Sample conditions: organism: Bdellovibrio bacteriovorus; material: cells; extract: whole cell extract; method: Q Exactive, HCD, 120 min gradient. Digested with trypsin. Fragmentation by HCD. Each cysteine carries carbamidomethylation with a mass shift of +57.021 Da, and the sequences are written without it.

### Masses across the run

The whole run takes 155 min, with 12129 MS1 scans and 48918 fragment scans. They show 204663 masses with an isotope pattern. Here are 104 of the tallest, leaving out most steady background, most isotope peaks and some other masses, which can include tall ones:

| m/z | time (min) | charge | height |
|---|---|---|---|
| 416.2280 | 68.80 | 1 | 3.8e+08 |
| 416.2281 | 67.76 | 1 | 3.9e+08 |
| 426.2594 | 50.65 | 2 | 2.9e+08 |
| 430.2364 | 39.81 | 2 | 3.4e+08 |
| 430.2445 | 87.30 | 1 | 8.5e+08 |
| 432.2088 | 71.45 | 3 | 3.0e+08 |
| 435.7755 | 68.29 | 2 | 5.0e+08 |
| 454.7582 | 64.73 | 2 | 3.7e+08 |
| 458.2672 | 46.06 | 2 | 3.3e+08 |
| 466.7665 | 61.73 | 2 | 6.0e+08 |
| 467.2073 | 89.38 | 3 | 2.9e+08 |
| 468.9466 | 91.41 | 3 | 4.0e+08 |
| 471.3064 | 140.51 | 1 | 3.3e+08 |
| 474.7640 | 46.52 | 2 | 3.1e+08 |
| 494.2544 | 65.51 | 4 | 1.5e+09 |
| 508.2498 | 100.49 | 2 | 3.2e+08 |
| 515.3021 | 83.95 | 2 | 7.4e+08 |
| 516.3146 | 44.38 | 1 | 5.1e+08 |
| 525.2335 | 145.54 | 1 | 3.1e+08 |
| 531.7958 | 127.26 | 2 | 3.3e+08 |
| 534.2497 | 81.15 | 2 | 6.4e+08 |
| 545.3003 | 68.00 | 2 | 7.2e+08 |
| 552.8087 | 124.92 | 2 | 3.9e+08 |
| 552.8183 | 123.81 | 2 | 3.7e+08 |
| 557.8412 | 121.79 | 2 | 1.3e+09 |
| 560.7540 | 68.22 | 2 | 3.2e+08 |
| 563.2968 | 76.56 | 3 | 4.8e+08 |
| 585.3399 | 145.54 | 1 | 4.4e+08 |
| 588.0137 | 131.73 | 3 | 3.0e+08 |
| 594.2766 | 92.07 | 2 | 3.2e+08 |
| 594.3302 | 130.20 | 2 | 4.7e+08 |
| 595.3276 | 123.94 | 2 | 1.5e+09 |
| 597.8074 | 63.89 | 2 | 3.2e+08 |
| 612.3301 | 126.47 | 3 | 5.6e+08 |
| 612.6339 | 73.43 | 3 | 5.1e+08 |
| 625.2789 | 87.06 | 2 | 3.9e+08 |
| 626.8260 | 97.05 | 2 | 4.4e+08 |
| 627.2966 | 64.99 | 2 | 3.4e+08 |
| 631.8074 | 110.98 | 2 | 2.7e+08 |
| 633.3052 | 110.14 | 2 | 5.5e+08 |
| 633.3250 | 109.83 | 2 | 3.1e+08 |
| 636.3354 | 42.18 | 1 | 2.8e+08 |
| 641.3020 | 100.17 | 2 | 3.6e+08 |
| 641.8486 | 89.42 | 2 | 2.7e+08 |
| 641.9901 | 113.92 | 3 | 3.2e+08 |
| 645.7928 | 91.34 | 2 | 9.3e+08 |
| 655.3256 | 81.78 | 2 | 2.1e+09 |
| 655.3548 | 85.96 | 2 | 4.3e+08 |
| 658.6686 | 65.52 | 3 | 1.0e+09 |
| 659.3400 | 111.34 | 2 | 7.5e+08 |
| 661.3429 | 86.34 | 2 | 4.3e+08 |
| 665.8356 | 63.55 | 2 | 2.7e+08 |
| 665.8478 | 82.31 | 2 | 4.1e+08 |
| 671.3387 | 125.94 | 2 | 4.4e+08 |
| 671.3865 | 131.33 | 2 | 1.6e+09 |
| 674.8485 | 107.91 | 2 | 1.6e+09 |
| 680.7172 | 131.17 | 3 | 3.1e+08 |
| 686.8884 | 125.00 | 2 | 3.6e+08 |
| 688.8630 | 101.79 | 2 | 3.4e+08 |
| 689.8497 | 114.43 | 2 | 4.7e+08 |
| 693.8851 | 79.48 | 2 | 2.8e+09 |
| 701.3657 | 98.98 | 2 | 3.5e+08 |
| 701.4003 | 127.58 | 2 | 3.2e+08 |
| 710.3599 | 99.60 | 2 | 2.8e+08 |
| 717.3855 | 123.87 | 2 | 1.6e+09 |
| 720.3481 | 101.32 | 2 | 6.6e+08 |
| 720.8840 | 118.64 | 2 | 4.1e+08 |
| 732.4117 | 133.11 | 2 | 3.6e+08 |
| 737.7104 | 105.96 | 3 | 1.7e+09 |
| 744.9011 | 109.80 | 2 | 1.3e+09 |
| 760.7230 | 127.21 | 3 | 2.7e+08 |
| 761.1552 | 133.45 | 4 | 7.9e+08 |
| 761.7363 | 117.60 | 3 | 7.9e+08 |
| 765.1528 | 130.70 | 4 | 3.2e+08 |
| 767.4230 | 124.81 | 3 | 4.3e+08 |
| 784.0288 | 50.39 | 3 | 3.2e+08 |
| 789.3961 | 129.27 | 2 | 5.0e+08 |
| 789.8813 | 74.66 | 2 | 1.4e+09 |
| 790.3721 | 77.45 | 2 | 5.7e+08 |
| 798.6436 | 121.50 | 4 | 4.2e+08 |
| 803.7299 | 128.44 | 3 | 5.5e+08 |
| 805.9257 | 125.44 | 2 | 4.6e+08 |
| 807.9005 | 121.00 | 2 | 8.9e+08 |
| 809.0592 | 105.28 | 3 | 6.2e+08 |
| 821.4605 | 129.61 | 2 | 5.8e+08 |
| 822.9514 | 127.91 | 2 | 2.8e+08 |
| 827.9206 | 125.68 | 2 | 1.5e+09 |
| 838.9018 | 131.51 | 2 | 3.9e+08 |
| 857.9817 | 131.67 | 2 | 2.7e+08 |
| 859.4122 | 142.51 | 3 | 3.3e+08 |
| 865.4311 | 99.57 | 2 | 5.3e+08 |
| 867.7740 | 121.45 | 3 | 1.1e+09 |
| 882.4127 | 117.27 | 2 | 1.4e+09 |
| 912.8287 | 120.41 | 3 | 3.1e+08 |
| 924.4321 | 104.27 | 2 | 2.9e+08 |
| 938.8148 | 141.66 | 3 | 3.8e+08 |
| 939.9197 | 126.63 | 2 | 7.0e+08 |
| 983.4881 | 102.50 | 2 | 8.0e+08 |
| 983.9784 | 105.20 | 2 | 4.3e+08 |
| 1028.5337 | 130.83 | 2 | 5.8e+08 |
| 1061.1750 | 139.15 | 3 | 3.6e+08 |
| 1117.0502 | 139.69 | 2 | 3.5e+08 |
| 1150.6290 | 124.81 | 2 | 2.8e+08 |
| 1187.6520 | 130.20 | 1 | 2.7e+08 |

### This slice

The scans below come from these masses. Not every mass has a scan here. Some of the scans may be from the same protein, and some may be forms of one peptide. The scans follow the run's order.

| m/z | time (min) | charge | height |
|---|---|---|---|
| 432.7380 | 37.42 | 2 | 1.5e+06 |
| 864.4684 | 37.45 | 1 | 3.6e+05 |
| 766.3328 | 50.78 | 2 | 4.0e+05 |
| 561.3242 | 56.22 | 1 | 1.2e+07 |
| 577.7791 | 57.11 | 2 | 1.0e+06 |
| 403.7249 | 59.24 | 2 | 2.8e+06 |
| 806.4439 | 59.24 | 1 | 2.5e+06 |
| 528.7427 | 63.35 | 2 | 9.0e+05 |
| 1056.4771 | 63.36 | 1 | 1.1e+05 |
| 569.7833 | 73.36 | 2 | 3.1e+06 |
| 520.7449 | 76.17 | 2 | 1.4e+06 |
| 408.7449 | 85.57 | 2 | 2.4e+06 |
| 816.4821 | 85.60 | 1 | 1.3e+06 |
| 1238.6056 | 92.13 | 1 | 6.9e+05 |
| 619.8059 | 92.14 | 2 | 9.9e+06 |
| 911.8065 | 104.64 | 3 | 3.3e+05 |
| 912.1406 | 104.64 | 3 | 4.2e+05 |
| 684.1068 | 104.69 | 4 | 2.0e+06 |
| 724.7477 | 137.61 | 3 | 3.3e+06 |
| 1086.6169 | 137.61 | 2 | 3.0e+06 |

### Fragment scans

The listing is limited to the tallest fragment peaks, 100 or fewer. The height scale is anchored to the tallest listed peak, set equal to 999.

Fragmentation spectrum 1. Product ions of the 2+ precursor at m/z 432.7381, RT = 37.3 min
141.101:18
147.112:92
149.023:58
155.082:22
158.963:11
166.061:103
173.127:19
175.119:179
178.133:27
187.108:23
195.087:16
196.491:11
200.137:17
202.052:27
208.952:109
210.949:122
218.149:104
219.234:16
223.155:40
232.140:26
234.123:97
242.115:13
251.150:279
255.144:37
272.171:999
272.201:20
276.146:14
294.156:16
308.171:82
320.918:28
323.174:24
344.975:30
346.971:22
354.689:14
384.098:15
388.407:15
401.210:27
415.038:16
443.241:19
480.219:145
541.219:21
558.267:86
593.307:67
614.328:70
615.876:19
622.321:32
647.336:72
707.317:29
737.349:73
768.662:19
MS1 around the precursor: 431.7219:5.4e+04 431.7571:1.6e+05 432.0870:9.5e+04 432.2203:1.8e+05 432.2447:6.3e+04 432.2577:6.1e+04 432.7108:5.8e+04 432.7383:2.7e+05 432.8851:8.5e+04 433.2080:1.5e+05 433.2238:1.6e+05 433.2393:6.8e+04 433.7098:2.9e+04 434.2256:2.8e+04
Suggested sequence: LHGVADPR - high, 98%
From: Glutathione hydrolase proenzyme (ggt, Q6MHR2)
What each peak is:
175.119 y(1)+
195.087 HG internal
223.155 a(2)+
251.150 b(2)+
255.144 y(2)-NH3+
272.171 y(2)+
294.156 HGV internal
308.171 b(3)+
593.307 b(6)+
614.328 y(6)+

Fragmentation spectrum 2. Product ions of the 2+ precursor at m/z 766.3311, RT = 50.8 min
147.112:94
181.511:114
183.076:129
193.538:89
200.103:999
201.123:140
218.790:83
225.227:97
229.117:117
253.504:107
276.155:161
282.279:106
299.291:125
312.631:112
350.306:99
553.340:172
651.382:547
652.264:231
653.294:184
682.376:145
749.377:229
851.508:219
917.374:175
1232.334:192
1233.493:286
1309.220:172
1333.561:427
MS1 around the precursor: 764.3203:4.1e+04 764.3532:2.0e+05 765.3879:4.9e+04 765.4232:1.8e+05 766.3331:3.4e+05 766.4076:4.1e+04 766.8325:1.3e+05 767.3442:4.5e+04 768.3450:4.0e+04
Suggested sequence: AQVTDTTYTCDEK - fairly high, 90%
From: Uncharacterized protein (Bd0524, Q6MQE6)
What each peak is:
147.112 y(1)+
183.076 b(2)-NH3+
200.103 b(2)+
276.155 y(2)+
652.264 y(5)+
1233.493 y(10)+

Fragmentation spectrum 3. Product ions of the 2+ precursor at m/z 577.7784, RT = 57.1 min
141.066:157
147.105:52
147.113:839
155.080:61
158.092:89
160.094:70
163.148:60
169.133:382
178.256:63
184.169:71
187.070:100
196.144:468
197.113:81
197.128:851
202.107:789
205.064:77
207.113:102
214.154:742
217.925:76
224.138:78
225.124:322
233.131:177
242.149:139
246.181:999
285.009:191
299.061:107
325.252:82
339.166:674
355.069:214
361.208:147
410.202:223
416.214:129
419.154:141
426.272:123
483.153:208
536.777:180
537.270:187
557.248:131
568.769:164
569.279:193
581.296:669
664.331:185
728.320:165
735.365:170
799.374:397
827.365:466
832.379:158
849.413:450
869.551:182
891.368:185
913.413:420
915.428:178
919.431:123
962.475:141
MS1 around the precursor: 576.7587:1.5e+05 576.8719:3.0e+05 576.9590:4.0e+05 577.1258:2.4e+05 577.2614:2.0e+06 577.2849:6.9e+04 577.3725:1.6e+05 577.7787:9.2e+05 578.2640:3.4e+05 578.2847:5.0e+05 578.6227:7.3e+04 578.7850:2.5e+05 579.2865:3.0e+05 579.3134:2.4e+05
Suggested sequence: QLNAM(ox)GYDVK - high, 99%
From: Glutathione hydrolase proenzyme (ggt, Q6MHR2)
What each peak is:
147.113 y(1)+
205.064 M(ox)G internal
214.154 a(2)+
224.138 b(2)-H2O+
225.124 b(2)-NH3+
242.149 b(2)+
246.181 y(2)+
339.166 b(3)-NH3+
361.208 y(3)+
410.202 b(4)-NH3+
483.153 M(ox)GYD internal
557.248 b(5)-NH3+
568.769 precursor-H2O++
581.296 y(5)+
664.331 y(6)-CH4SO+
728.320 y(6)+
735.365 y(7)-CH4SO+
799.374 y(7)+
849.413 y(8)-CH4SO+
891.368 b(8)-H2O+
913.413 y(8)+

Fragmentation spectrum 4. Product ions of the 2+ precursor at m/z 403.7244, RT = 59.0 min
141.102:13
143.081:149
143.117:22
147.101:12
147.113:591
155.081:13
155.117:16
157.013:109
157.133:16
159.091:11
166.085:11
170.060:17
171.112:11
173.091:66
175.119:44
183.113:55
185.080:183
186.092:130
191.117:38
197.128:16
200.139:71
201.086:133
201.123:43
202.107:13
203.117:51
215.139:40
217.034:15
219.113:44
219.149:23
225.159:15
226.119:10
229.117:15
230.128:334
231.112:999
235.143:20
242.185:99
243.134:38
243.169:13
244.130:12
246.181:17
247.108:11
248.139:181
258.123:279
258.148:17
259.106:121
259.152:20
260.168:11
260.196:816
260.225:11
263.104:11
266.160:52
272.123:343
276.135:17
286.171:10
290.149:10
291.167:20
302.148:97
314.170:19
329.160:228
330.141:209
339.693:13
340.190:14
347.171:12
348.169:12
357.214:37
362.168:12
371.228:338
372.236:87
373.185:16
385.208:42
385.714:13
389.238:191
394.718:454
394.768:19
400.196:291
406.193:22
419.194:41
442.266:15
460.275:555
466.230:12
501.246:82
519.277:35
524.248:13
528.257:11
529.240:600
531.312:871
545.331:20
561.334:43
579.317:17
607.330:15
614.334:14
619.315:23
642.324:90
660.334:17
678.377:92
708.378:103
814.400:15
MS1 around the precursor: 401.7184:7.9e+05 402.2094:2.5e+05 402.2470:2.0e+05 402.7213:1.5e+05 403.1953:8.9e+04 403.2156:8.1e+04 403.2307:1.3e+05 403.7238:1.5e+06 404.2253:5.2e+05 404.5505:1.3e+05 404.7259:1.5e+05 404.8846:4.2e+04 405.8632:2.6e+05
Suggested sequence: QFAAELK - high, 99%
From: Lipoprotein (Bd3410, Q6MHX4)
What each peak is:
143.081 AA internal
147.113 y(1)+
173.091 AE-CO internal
191.117 FA-CO internal
201.086 AE internal
215.139 EL-CO internal
219.113 FA internal
242.185 y(2)-H2O+
243.134 EL internal
243.169 y(2)-NH3+
248.139 a(2)+
258.123 b(2)-H2O+
259.106 b(2)-NH3+
260.196 y(2)+
266.160 y(5)++
272.123 AAE internal
276.135 b(2)+
290.149 FAA internal
314.170 AEL internal
329.160 b(3)-H2O+
330.141 b(3)-NH3+
339.693 y(6)++
347.171 b(3)+
371.228 y(3)-H2O+
385.208 AAEL internal
389.238 y(3)+
394.718 precursor-H2O++
400.196 b(4)-H2O+
419.194 FAAE internal
442.266 y(4)-H2O+
460.275 y(4)+
529.240 b(5)-H2O+
531.312 y(5)+
642.324 b(6)-H2O+
660.334 b(6)+
678.377 y(6)+

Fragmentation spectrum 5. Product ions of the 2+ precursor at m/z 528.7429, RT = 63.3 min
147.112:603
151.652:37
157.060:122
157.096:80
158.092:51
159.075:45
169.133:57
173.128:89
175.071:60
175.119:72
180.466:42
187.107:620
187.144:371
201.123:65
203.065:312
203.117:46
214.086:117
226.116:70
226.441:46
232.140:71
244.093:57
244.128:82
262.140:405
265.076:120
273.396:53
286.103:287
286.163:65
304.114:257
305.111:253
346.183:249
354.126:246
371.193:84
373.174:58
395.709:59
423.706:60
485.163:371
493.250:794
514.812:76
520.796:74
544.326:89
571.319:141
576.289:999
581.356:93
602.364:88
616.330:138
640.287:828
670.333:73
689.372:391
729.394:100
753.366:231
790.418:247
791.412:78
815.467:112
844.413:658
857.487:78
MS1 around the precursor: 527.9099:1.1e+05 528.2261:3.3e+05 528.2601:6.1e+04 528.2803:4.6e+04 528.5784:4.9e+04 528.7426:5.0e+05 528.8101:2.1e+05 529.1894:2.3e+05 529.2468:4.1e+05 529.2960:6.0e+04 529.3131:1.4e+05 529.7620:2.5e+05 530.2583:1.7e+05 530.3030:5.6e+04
Suggested sequence: SDTLM(ox)FNGR - high, 99%
From: Lipoprotein (Bd3410, Q6MHX4)
What each peak is:
158.092 y(1)-NH3+
175.071 a(2)+
175.119 y(1)+
203.065 b(2)+
232.140 y(2)+
286.103 b(3)-H2O+
304.114 b(3)+
346.183 y(3)+
493.250 y(4)+
576.289 y(5)-CH4SO+
640.287 y(5)+
689.372 y(6)-CH4SO+
753.366 y(6)+
790.418 y(7)-CH4SO+

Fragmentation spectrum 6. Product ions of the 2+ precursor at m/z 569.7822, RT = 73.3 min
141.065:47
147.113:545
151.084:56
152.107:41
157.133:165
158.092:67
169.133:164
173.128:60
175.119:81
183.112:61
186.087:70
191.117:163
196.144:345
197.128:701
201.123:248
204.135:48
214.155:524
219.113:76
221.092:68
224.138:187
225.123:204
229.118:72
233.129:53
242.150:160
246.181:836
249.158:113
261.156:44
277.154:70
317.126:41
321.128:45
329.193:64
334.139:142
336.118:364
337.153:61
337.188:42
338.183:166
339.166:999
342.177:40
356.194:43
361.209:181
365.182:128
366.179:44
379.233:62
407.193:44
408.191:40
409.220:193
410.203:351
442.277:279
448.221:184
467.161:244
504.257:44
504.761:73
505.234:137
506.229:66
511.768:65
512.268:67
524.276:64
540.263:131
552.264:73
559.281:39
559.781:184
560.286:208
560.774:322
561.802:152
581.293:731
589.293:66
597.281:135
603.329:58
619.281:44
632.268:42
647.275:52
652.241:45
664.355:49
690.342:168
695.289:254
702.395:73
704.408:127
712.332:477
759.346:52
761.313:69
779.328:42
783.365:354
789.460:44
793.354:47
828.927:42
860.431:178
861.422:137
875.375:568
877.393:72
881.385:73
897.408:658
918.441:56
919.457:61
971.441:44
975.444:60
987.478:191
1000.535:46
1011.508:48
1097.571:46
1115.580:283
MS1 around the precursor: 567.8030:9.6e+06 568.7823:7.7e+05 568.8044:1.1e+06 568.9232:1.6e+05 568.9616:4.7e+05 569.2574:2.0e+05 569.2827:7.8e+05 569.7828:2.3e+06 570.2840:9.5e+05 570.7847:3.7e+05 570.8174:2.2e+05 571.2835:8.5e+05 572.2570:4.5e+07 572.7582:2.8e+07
Compared with scan 3, this peptide measures about 15.99 Da lighter. Shared peaks include that scan's b(2)+, y(1)+, y(2)+, y(3)+ and y(5)+. Shifted by that mass: scan 3's y(6)+ to 712.332, y(7)+ to 783.365, y(8)+ to 897.408.
Suggested sequence: QLNAMGYDVK - high, 99%
From: Glutathione hydrolase proenzyme (ggt, Q6MHR2)
What each peak is:
147.113 y(1)+
158.092 NA-CO internal
186.087 NA internal
214.155 a(2)+
221.092 GY internal
224.138 b(2)-H2O+
225.123 b(2)-NH3+
242.150 b(2)+
246.181 y(2)+
317.126 NAM internal
336.118 GYD internal
338.183 b(3)-H2O+
339.166 b(3)-NH3+
356.194 b(3)+
361.209 y(3)+
409.220 b(4)-H2O+
410.203 b(4)-NH3+
467.161 MGYD internal
524.276 y(4)+
540.263 b(5)-H2O+
560.774 precursor-H2O++
581.293 y(5)+
597.281 b(6)-H2O+
712.332 y(6)+
783.365 y(7)+
875.375 b(8)-H2O+
897.408 y(8)+

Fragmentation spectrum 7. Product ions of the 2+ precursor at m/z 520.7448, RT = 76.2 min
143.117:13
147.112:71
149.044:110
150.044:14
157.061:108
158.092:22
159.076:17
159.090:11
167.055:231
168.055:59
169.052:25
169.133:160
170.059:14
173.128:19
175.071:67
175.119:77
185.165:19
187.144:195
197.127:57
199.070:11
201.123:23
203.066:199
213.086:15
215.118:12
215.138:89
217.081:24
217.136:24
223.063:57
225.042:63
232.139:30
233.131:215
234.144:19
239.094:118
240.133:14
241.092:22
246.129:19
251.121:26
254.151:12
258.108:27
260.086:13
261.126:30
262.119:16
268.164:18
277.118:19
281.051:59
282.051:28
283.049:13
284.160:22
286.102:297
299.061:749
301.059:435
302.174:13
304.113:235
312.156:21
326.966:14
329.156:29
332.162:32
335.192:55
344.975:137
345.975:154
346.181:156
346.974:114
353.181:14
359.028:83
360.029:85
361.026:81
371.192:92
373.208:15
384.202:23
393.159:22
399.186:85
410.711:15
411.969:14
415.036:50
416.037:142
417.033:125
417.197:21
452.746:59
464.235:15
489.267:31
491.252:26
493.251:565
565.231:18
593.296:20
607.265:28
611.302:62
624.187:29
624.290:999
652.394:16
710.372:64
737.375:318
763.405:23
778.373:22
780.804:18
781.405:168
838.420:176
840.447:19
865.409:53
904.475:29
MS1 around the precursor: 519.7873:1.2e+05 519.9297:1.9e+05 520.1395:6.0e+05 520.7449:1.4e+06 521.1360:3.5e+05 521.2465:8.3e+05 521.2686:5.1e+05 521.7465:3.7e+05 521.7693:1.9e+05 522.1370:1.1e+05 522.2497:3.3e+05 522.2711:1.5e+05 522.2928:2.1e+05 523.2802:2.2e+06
Against scan 5, the neutral mass is about 16.00 Da lighter. Recurring here: that scan's b(2)+, b(3)+, y(1)+, y(2)+, y(3)+ and y(4)+. Shifted by that mass: scan 5's y(5)+ to 624.290, y(6)+ to 737.375.
Suggested sequence: SDTLMFNGR - high, 99%
From: Lipoprotein (Bd3410, Q6MHX4)
What each peak is:
158.092 y(1)-NH3+
175.071 a(2)+
175.119 y(1)+
203.066 b(2)+
232.139 y(2)+
286.102 b(3)-H2O+
304.113 b(3)+
329.156 y(3)-NH3+
346.181 y(3)+
393.159 MFN internal
399.186 b(4)-H2O+
410.711 y(7)-H2O++
417.197 b(4)+
493.251 y(4)+
607.265 y(5)-NH3+
624.290 y(5)+
737.375 y(6)+
838.420 y(7)+

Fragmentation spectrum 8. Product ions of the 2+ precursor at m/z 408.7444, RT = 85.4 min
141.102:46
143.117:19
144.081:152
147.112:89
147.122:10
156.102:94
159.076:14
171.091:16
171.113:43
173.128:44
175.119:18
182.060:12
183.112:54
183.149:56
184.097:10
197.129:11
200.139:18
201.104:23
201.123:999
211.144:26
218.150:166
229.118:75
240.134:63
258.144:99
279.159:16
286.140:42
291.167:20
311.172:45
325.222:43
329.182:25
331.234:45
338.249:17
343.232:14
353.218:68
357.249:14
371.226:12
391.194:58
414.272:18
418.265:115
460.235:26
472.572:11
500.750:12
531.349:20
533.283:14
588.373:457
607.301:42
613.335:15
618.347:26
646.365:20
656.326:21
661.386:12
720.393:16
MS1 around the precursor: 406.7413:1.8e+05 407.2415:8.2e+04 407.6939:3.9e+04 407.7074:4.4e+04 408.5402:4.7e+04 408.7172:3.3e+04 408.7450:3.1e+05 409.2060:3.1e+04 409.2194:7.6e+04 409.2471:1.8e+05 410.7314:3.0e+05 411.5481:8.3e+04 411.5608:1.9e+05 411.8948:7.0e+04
Suggested sequence: DIGISIAK - high, 98%
From: Glutathione hydrolase proenzyme (ggt, Q6MHR2)
What each peak is:
143.117 IG-CO internal
147.112 y(1)+
171.113 IG internal
200.139 y(2)-H2O+
201.123 a(2)+
218.150 y(2)+
229.118 b(2)+
258.144 a(3)+
286.140 b(3)+
331.234 y(3)+
371.226 IGIS internal
418.265 y(4)+
531.349 y(5)+
588.373 y(6)+

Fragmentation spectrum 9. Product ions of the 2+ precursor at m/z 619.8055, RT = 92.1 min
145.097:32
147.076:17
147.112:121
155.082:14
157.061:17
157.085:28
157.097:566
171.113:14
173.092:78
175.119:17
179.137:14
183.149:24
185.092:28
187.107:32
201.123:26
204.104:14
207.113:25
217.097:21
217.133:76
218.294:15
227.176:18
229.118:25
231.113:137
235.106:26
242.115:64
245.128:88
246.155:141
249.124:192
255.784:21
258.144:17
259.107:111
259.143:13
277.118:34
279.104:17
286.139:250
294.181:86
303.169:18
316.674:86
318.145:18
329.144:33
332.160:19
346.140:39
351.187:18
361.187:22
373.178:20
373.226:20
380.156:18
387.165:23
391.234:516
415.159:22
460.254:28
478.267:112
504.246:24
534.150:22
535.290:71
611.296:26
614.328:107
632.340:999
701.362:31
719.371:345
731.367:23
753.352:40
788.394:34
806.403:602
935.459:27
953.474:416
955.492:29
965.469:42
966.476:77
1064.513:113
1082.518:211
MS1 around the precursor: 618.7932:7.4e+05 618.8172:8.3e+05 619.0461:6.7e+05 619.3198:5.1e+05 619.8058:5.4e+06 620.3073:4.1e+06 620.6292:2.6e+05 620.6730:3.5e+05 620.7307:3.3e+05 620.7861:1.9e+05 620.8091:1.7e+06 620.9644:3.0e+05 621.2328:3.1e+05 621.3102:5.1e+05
Suggested sequence: GVEFSSPGSPFK - high, 99%
From: Lipoprotein (Bd3410, Q6MHX4)
What each peak is:
147.112 y(1)+
155.082 PG internal
157.097 b(2)+
185.092 SP internal
201.123 VE-CO internal
207.113 FS-CO internal
217.097 FS-H2O internal
217.133 PF-CO internal
229.118 VE internal
235.106 FS internal
242.115 SPG internal
245.128 PF internal
249.124 EF-CO internal
258.144 a(3)+
259.107 EF-H2O internal
277.118 EF internal
286.139 b(3)+
294.181 y(2)+
316.674 y(6)++
329.144 SSPG internal
332.160 SPF internal
351.187 y(7)-H2O++
373.226 y(3)-H2O+
391.234 y(3)+
460.254 y(4)-H2O+
478.267 y(4)+
535.290 y(5)+
611.296 precursor-NH3++
614.328 y(6)-H2O+
632.340 y(6)+
701.362 y(7)-H2O+
719.371 y(7)+
788.394 y(8)-H2O+
806.403 y(8)+
935.459 y(9)-H2O+
953.474 y(9)+
1064.513 y(10)-H2O+
1082.518 y(10)+

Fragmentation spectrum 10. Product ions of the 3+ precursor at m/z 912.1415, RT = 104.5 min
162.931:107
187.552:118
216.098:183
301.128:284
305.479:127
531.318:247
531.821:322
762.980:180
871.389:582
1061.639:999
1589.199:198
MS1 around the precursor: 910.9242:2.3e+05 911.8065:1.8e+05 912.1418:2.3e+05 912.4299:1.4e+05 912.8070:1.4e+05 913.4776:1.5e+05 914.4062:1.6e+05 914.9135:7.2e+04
Suggested sequence: YHQQWQPDVLYVDPPGPKPEVLK picked at isotope +1 - low, 60%
From: Glutathione hydrolase proenzyme (ggt, Q6MHR2), if the peptide is right
What each peak is:
301.128 b(2)+
531.318 y(10)++
531.821 y(10)++ isotope
871.389 b(6)+
1061.639 y(10)+

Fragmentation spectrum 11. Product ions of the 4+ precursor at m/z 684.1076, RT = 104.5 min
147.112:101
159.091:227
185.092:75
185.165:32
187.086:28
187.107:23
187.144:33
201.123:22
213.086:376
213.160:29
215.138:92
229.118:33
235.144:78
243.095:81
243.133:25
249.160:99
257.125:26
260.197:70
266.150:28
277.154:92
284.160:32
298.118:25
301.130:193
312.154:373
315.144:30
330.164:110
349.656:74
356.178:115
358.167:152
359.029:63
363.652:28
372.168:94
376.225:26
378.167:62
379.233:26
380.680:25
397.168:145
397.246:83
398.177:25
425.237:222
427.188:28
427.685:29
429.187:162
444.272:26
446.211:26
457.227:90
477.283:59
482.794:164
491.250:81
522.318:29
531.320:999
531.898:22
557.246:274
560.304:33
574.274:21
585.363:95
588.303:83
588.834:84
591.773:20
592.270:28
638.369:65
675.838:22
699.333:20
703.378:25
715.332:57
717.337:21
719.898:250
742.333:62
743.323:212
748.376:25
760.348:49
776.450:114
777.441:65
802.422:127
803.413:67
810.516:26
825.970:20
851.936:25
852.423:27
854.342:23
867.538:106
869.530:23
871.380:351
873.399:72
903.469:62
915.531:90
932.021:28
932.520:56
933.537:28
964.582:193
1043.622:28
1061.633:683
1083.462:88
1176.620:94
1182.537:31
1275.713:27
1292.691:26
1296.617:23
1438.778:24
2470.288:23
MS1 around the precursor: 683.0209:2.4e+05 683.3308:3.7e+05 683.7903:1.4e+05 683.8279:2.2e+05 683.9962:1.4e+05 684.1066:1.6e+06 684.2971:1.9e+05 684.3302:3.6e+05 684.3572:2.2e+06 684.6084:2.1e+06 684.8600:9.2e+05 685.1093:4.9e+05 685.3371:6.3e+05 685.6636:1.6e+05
Suggested sequence: YHQQWQPDVLYVDPPGPKPEVLK - high, 99%
From: Glutathione hydrolase proenzyme (ggt, Q6MHR2)
What each peak is:
147.112 y(1)+
159.091 immonium W
185.092 PD-CO internal
185.165 VL-CO internal
201.123 EV-CO internal
213.086 PD internal
213.160 VL internal
229.118 EV internal
249.160 LY-CO internal
257.125 QQ internal
260.197 y(2)+
277.154 LY internal
301.130 b(2)+
312.154 PDV internal
315.144 QW internal
363.652 b(5)-NH3++
372.168 b(5)++
376.225 VLY internal
378.167 YVD internal
397.246 y(7)-NH3++
425.237 PDVL internal
427.188 b(6)-H2O++
427.685 b(6)-NH3++
429.187 b(3)+
477.283 PPGPK internal
482.794 y(9)++
491.250 DVLY internal
522.318 y(10)-H2O++
531.320 y(10)++
557.246 b(4)+
585.363 y(5)+
588.303 PDVLY internal
588.834 y(11)++
591.773 b(9)++
592.270 b(9)++ isotope
638.369 y(12)++
715.332 a(5)+
719.898 y(13)++
743.323 b(5)+
776.450 y(14)++
810.516 y(7)+
825.970 y(15)++
854.342 b(6)-NH3+
867.538 y(8)+
871.380 b(6)+
932.021 y(17)++
932.520 y(17)++ isotope
964.582 y(9)+
1043.622 y(10)-H2O+
1061.633 y(10)+
1083.462 b(8)+
1182.537 b(9)+
1275.713 y(12)+
1438.778 y(13)+

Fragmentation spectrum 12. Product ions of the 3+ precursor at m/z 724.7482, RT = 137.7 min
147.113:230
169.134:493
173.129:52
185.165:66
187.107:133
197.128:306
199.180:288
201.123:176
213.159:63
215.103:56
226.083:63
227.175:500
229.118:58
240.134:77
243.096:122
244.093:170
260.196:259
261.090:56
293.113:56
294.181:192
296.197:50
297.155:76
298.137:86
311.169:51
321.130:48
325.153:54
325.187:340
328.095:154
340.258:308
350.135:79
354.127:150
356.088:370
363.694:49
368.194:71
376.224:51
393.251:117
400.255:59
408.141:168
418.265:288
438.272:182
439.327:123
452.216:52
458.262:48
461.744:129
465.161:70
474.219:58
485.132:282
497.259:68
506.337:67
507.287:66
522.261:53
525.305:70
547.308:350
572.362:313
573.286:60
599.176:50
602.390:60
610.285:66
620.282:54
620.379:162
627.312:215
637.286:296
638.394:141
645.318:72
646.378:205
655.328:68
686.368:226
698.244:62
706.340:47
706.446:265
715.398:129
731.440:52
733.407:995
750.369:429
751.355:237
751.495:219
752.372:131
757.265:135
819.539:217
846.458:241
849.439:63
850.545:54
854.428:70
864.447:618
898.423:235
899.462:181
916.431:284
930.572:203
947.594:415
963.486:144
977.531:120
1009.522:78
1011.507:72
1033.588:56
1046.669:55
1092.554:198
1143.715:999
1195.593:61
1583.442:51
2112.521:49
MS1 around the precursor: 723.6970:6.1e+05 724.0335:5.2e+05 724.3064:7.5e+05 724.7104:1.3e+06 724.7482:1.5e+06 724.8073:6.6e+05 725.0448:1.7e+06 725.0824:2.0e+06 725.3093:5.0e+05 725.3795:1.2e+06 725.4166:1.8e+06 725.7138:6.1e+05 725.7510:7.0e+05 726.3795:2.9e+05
Suggested sequence: QSVATGTVDGIPVQLSLLVFK - high, 99%
From: Lipoprotein (Bd3410, Q6MHX4)
What each peak is:
147.113 y(1)+
197.128 y(3)++
294.181 y(2)+
297.155 b(3)-H2O+
298.137 b(3)-NH3+
325.187 PVQ internal
368.194 b(4)-H2O+
376.224 y(3)-NH3+
393.251 y(3)+
438.272 IPVQ internal
506.337 y(4)+
525.305 PVQLS internal
572.362 y(10)++
602.390 y(5)-NH3+
620.379 y(11)-NH3++
627.312 b(7)-H2O+
645.318 b(7)+
706.446 y(6)+
819.539 y(7)+
898.423 b(10)-H2O+
916.431 b(10)+
930.572 y(8)-NH3+
947.594 y(8)+
1011.507 b(11)-H2O+
1046.669 y(9)+
1143.715 y(10)+
Probably co-isolated: ILLVYEDYADLMSVEGTLK, charge 3, m/z 724.71; its peaks: b(2)+ 227.175, y(2)+ 260.196, b(3)+ 340.258, y(4)+ 418.265, b(4)+ 439.327, y(5)+ 547.308, y(6)+ 646.378, y(7)+ 733.407, b(7)+ 846.458, y(8)+ 864.447, y(9)+ 977.531, b(8)+ 1009.522, y(10)+ 1092.554, b(10)+ 1195.593

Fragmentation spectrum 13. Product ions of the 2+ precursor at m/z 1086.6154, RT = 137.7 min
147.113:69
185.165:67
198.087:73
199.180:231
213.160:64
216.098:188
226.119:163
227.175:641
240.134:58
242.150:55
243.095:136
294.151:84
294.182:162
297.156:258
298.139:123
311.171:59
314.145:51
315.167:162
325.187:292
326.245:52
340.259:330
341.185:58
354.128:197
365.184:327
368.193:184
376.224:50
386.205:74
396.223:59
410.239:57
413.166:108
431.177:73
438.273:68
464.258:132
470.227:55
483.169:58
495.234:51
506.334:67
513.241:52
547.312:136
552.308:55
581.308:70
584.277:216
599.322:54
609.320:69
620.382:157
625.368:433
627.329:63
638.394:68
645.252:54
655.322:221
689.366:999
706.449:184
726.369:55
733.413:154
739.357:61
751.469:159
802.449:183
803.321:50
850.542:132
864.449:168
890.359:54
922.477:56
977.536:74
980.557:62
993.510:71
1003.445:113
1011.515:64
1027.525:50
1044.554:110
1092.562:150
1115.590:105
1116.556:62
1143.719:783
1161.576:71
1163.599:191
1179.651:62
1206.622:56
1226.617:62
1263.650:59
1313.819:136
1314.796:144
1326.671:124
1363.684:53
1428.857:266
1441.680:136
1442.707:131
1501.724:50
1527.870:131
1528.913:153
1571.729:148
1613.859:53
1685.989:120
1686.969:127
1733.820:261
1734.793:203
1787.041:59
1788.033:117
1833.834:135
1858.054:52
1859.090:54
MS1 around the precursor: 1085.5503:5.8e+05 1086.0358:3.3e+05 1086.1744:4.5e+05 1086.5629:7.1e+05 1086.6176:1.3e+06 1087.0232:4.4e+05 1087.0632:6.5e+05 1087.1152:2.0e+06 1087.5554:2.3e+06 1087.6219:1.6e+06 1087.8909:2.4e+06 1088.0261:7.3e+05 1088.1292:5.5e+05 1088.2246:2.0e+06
Same neutral mass as scan 12, at another charge and at about the same time. Recurring here: scan 12's y(1)+, y(2)+, y(4)+, y(6)+ and y(10)+.
Suggested sequence: QSVATGTVDGIPVQLSLLVFK - high, 99%
From: Lipoprotein (Bd3410, Q6MHX4)
What each peak is:
147.113 y(1)+
198.087 b(2)-H2O+
216.098 b(2)+
294.182 y(2)+
297.156 b(3)-H2O+
298.139 b(3)-NH3+
315.167 b(3)+
325.187 PVQ internal
326.245 LLV internal
368.193 b(4)-H2O+
376.224 y(3)-NH3+
386.205 b(4)+
438.273 IPVQ internal
470.227 b(5)-NH3+
506.334 y(4)+
620.382 y(11)-NH3++
706.449 y(6)+
726.369 b(8)-H2O+
1011.515 b(11)-H2O+
1143.719 y(10)+
1313.819 y(12)+
1428.857 y(13)+
1685.989 y(16)+
1787.041 y(17)+
1788.033 y(17)+ isotope
1858.054 y(18)+

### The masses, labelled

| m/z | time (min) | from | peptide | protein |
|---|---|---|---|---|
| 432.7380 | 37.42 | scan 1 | LHGVADPR | ggt |
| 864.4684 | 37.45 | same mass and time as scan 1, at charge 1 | LHGVADPR | ggt |
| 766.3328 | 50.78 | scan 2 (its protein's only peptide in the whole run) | AQVTDTTYTCDEK | Uncharacterized protein (Q6MQE6) (rests on one peptide) |
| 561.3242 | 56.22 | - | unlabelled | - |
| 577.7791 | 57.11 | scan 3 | QLNAM(ox)GYDVK | ggt |
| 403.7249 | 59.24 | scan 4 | QFAAELK | Lipoprotein (Q6MHX4) |
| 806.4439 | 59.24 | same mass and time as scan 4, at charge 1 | QFAAELK | Lipoprotein (Q6MHX4) |
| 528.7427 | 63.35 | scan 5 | SDTLM(ox)FNGR | Lipoprotein (Q6MHX4) |
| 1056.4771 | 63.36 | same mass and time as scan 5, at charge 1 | SDTLM(ox)FNGR | Lipoprotein (Q6MHX4) |
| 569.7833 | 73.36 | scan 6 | QLNAMGYDVK | ggt |
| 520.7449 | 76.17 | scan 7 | SDTLMFNGR | Lipoprotein (Q6MHX4) |
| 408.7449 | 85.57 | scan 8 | DIGISIAK | ggt |
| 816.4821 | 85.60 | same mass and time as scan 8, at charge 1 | DIGISIAK | ggt |
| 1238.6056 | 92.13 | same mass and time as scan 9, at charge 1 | GVEFSSPGSPFK | Lipoprotein (Q6MHX4) |
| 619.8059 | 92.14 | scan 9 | GVEFSSPGSPFK | Lipoprotein (Q6MHX4) |
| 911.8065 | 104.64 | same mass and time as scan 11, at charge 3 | YHQQWQPDVLYVDPPGPKPEVLK | ggt |
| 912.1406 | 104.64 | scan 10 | YHQQWQPDVLYVDPPGPKPEVLK picked at isotope +1 (uncertain) | ggt, if the peptide is right |
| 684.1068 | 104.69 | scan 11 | YHQQWQPDVLYVDPPGPKPEVLK | ggt |
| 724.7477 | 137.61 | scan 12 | QSVATGTVDGIPVQLSLLVFK | Lipoprotein (Q6MHX4) |
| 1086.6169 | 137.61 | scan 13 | QSVATGTVDGIPVQLSLLVFK | Lipoprotein (Q6MHX4) |

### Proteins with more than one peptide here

- Scans 1, 3, 6, 8 and 11: 4 peptides of Glutathione hydrolase proenzyme (ggt, Q6MHR2). These scans cover residues 512-544 and 562-577 of its 577 residues. Scan 10 may belong here too.
- Scans 4, 5, 7, 9, 12 and 13: 4 peptides of Lipoprotein (Bd3410, Q6MHX4). These scans cover residues 35-46, 97-105, 109-129 and 145-151 of its 163 residues.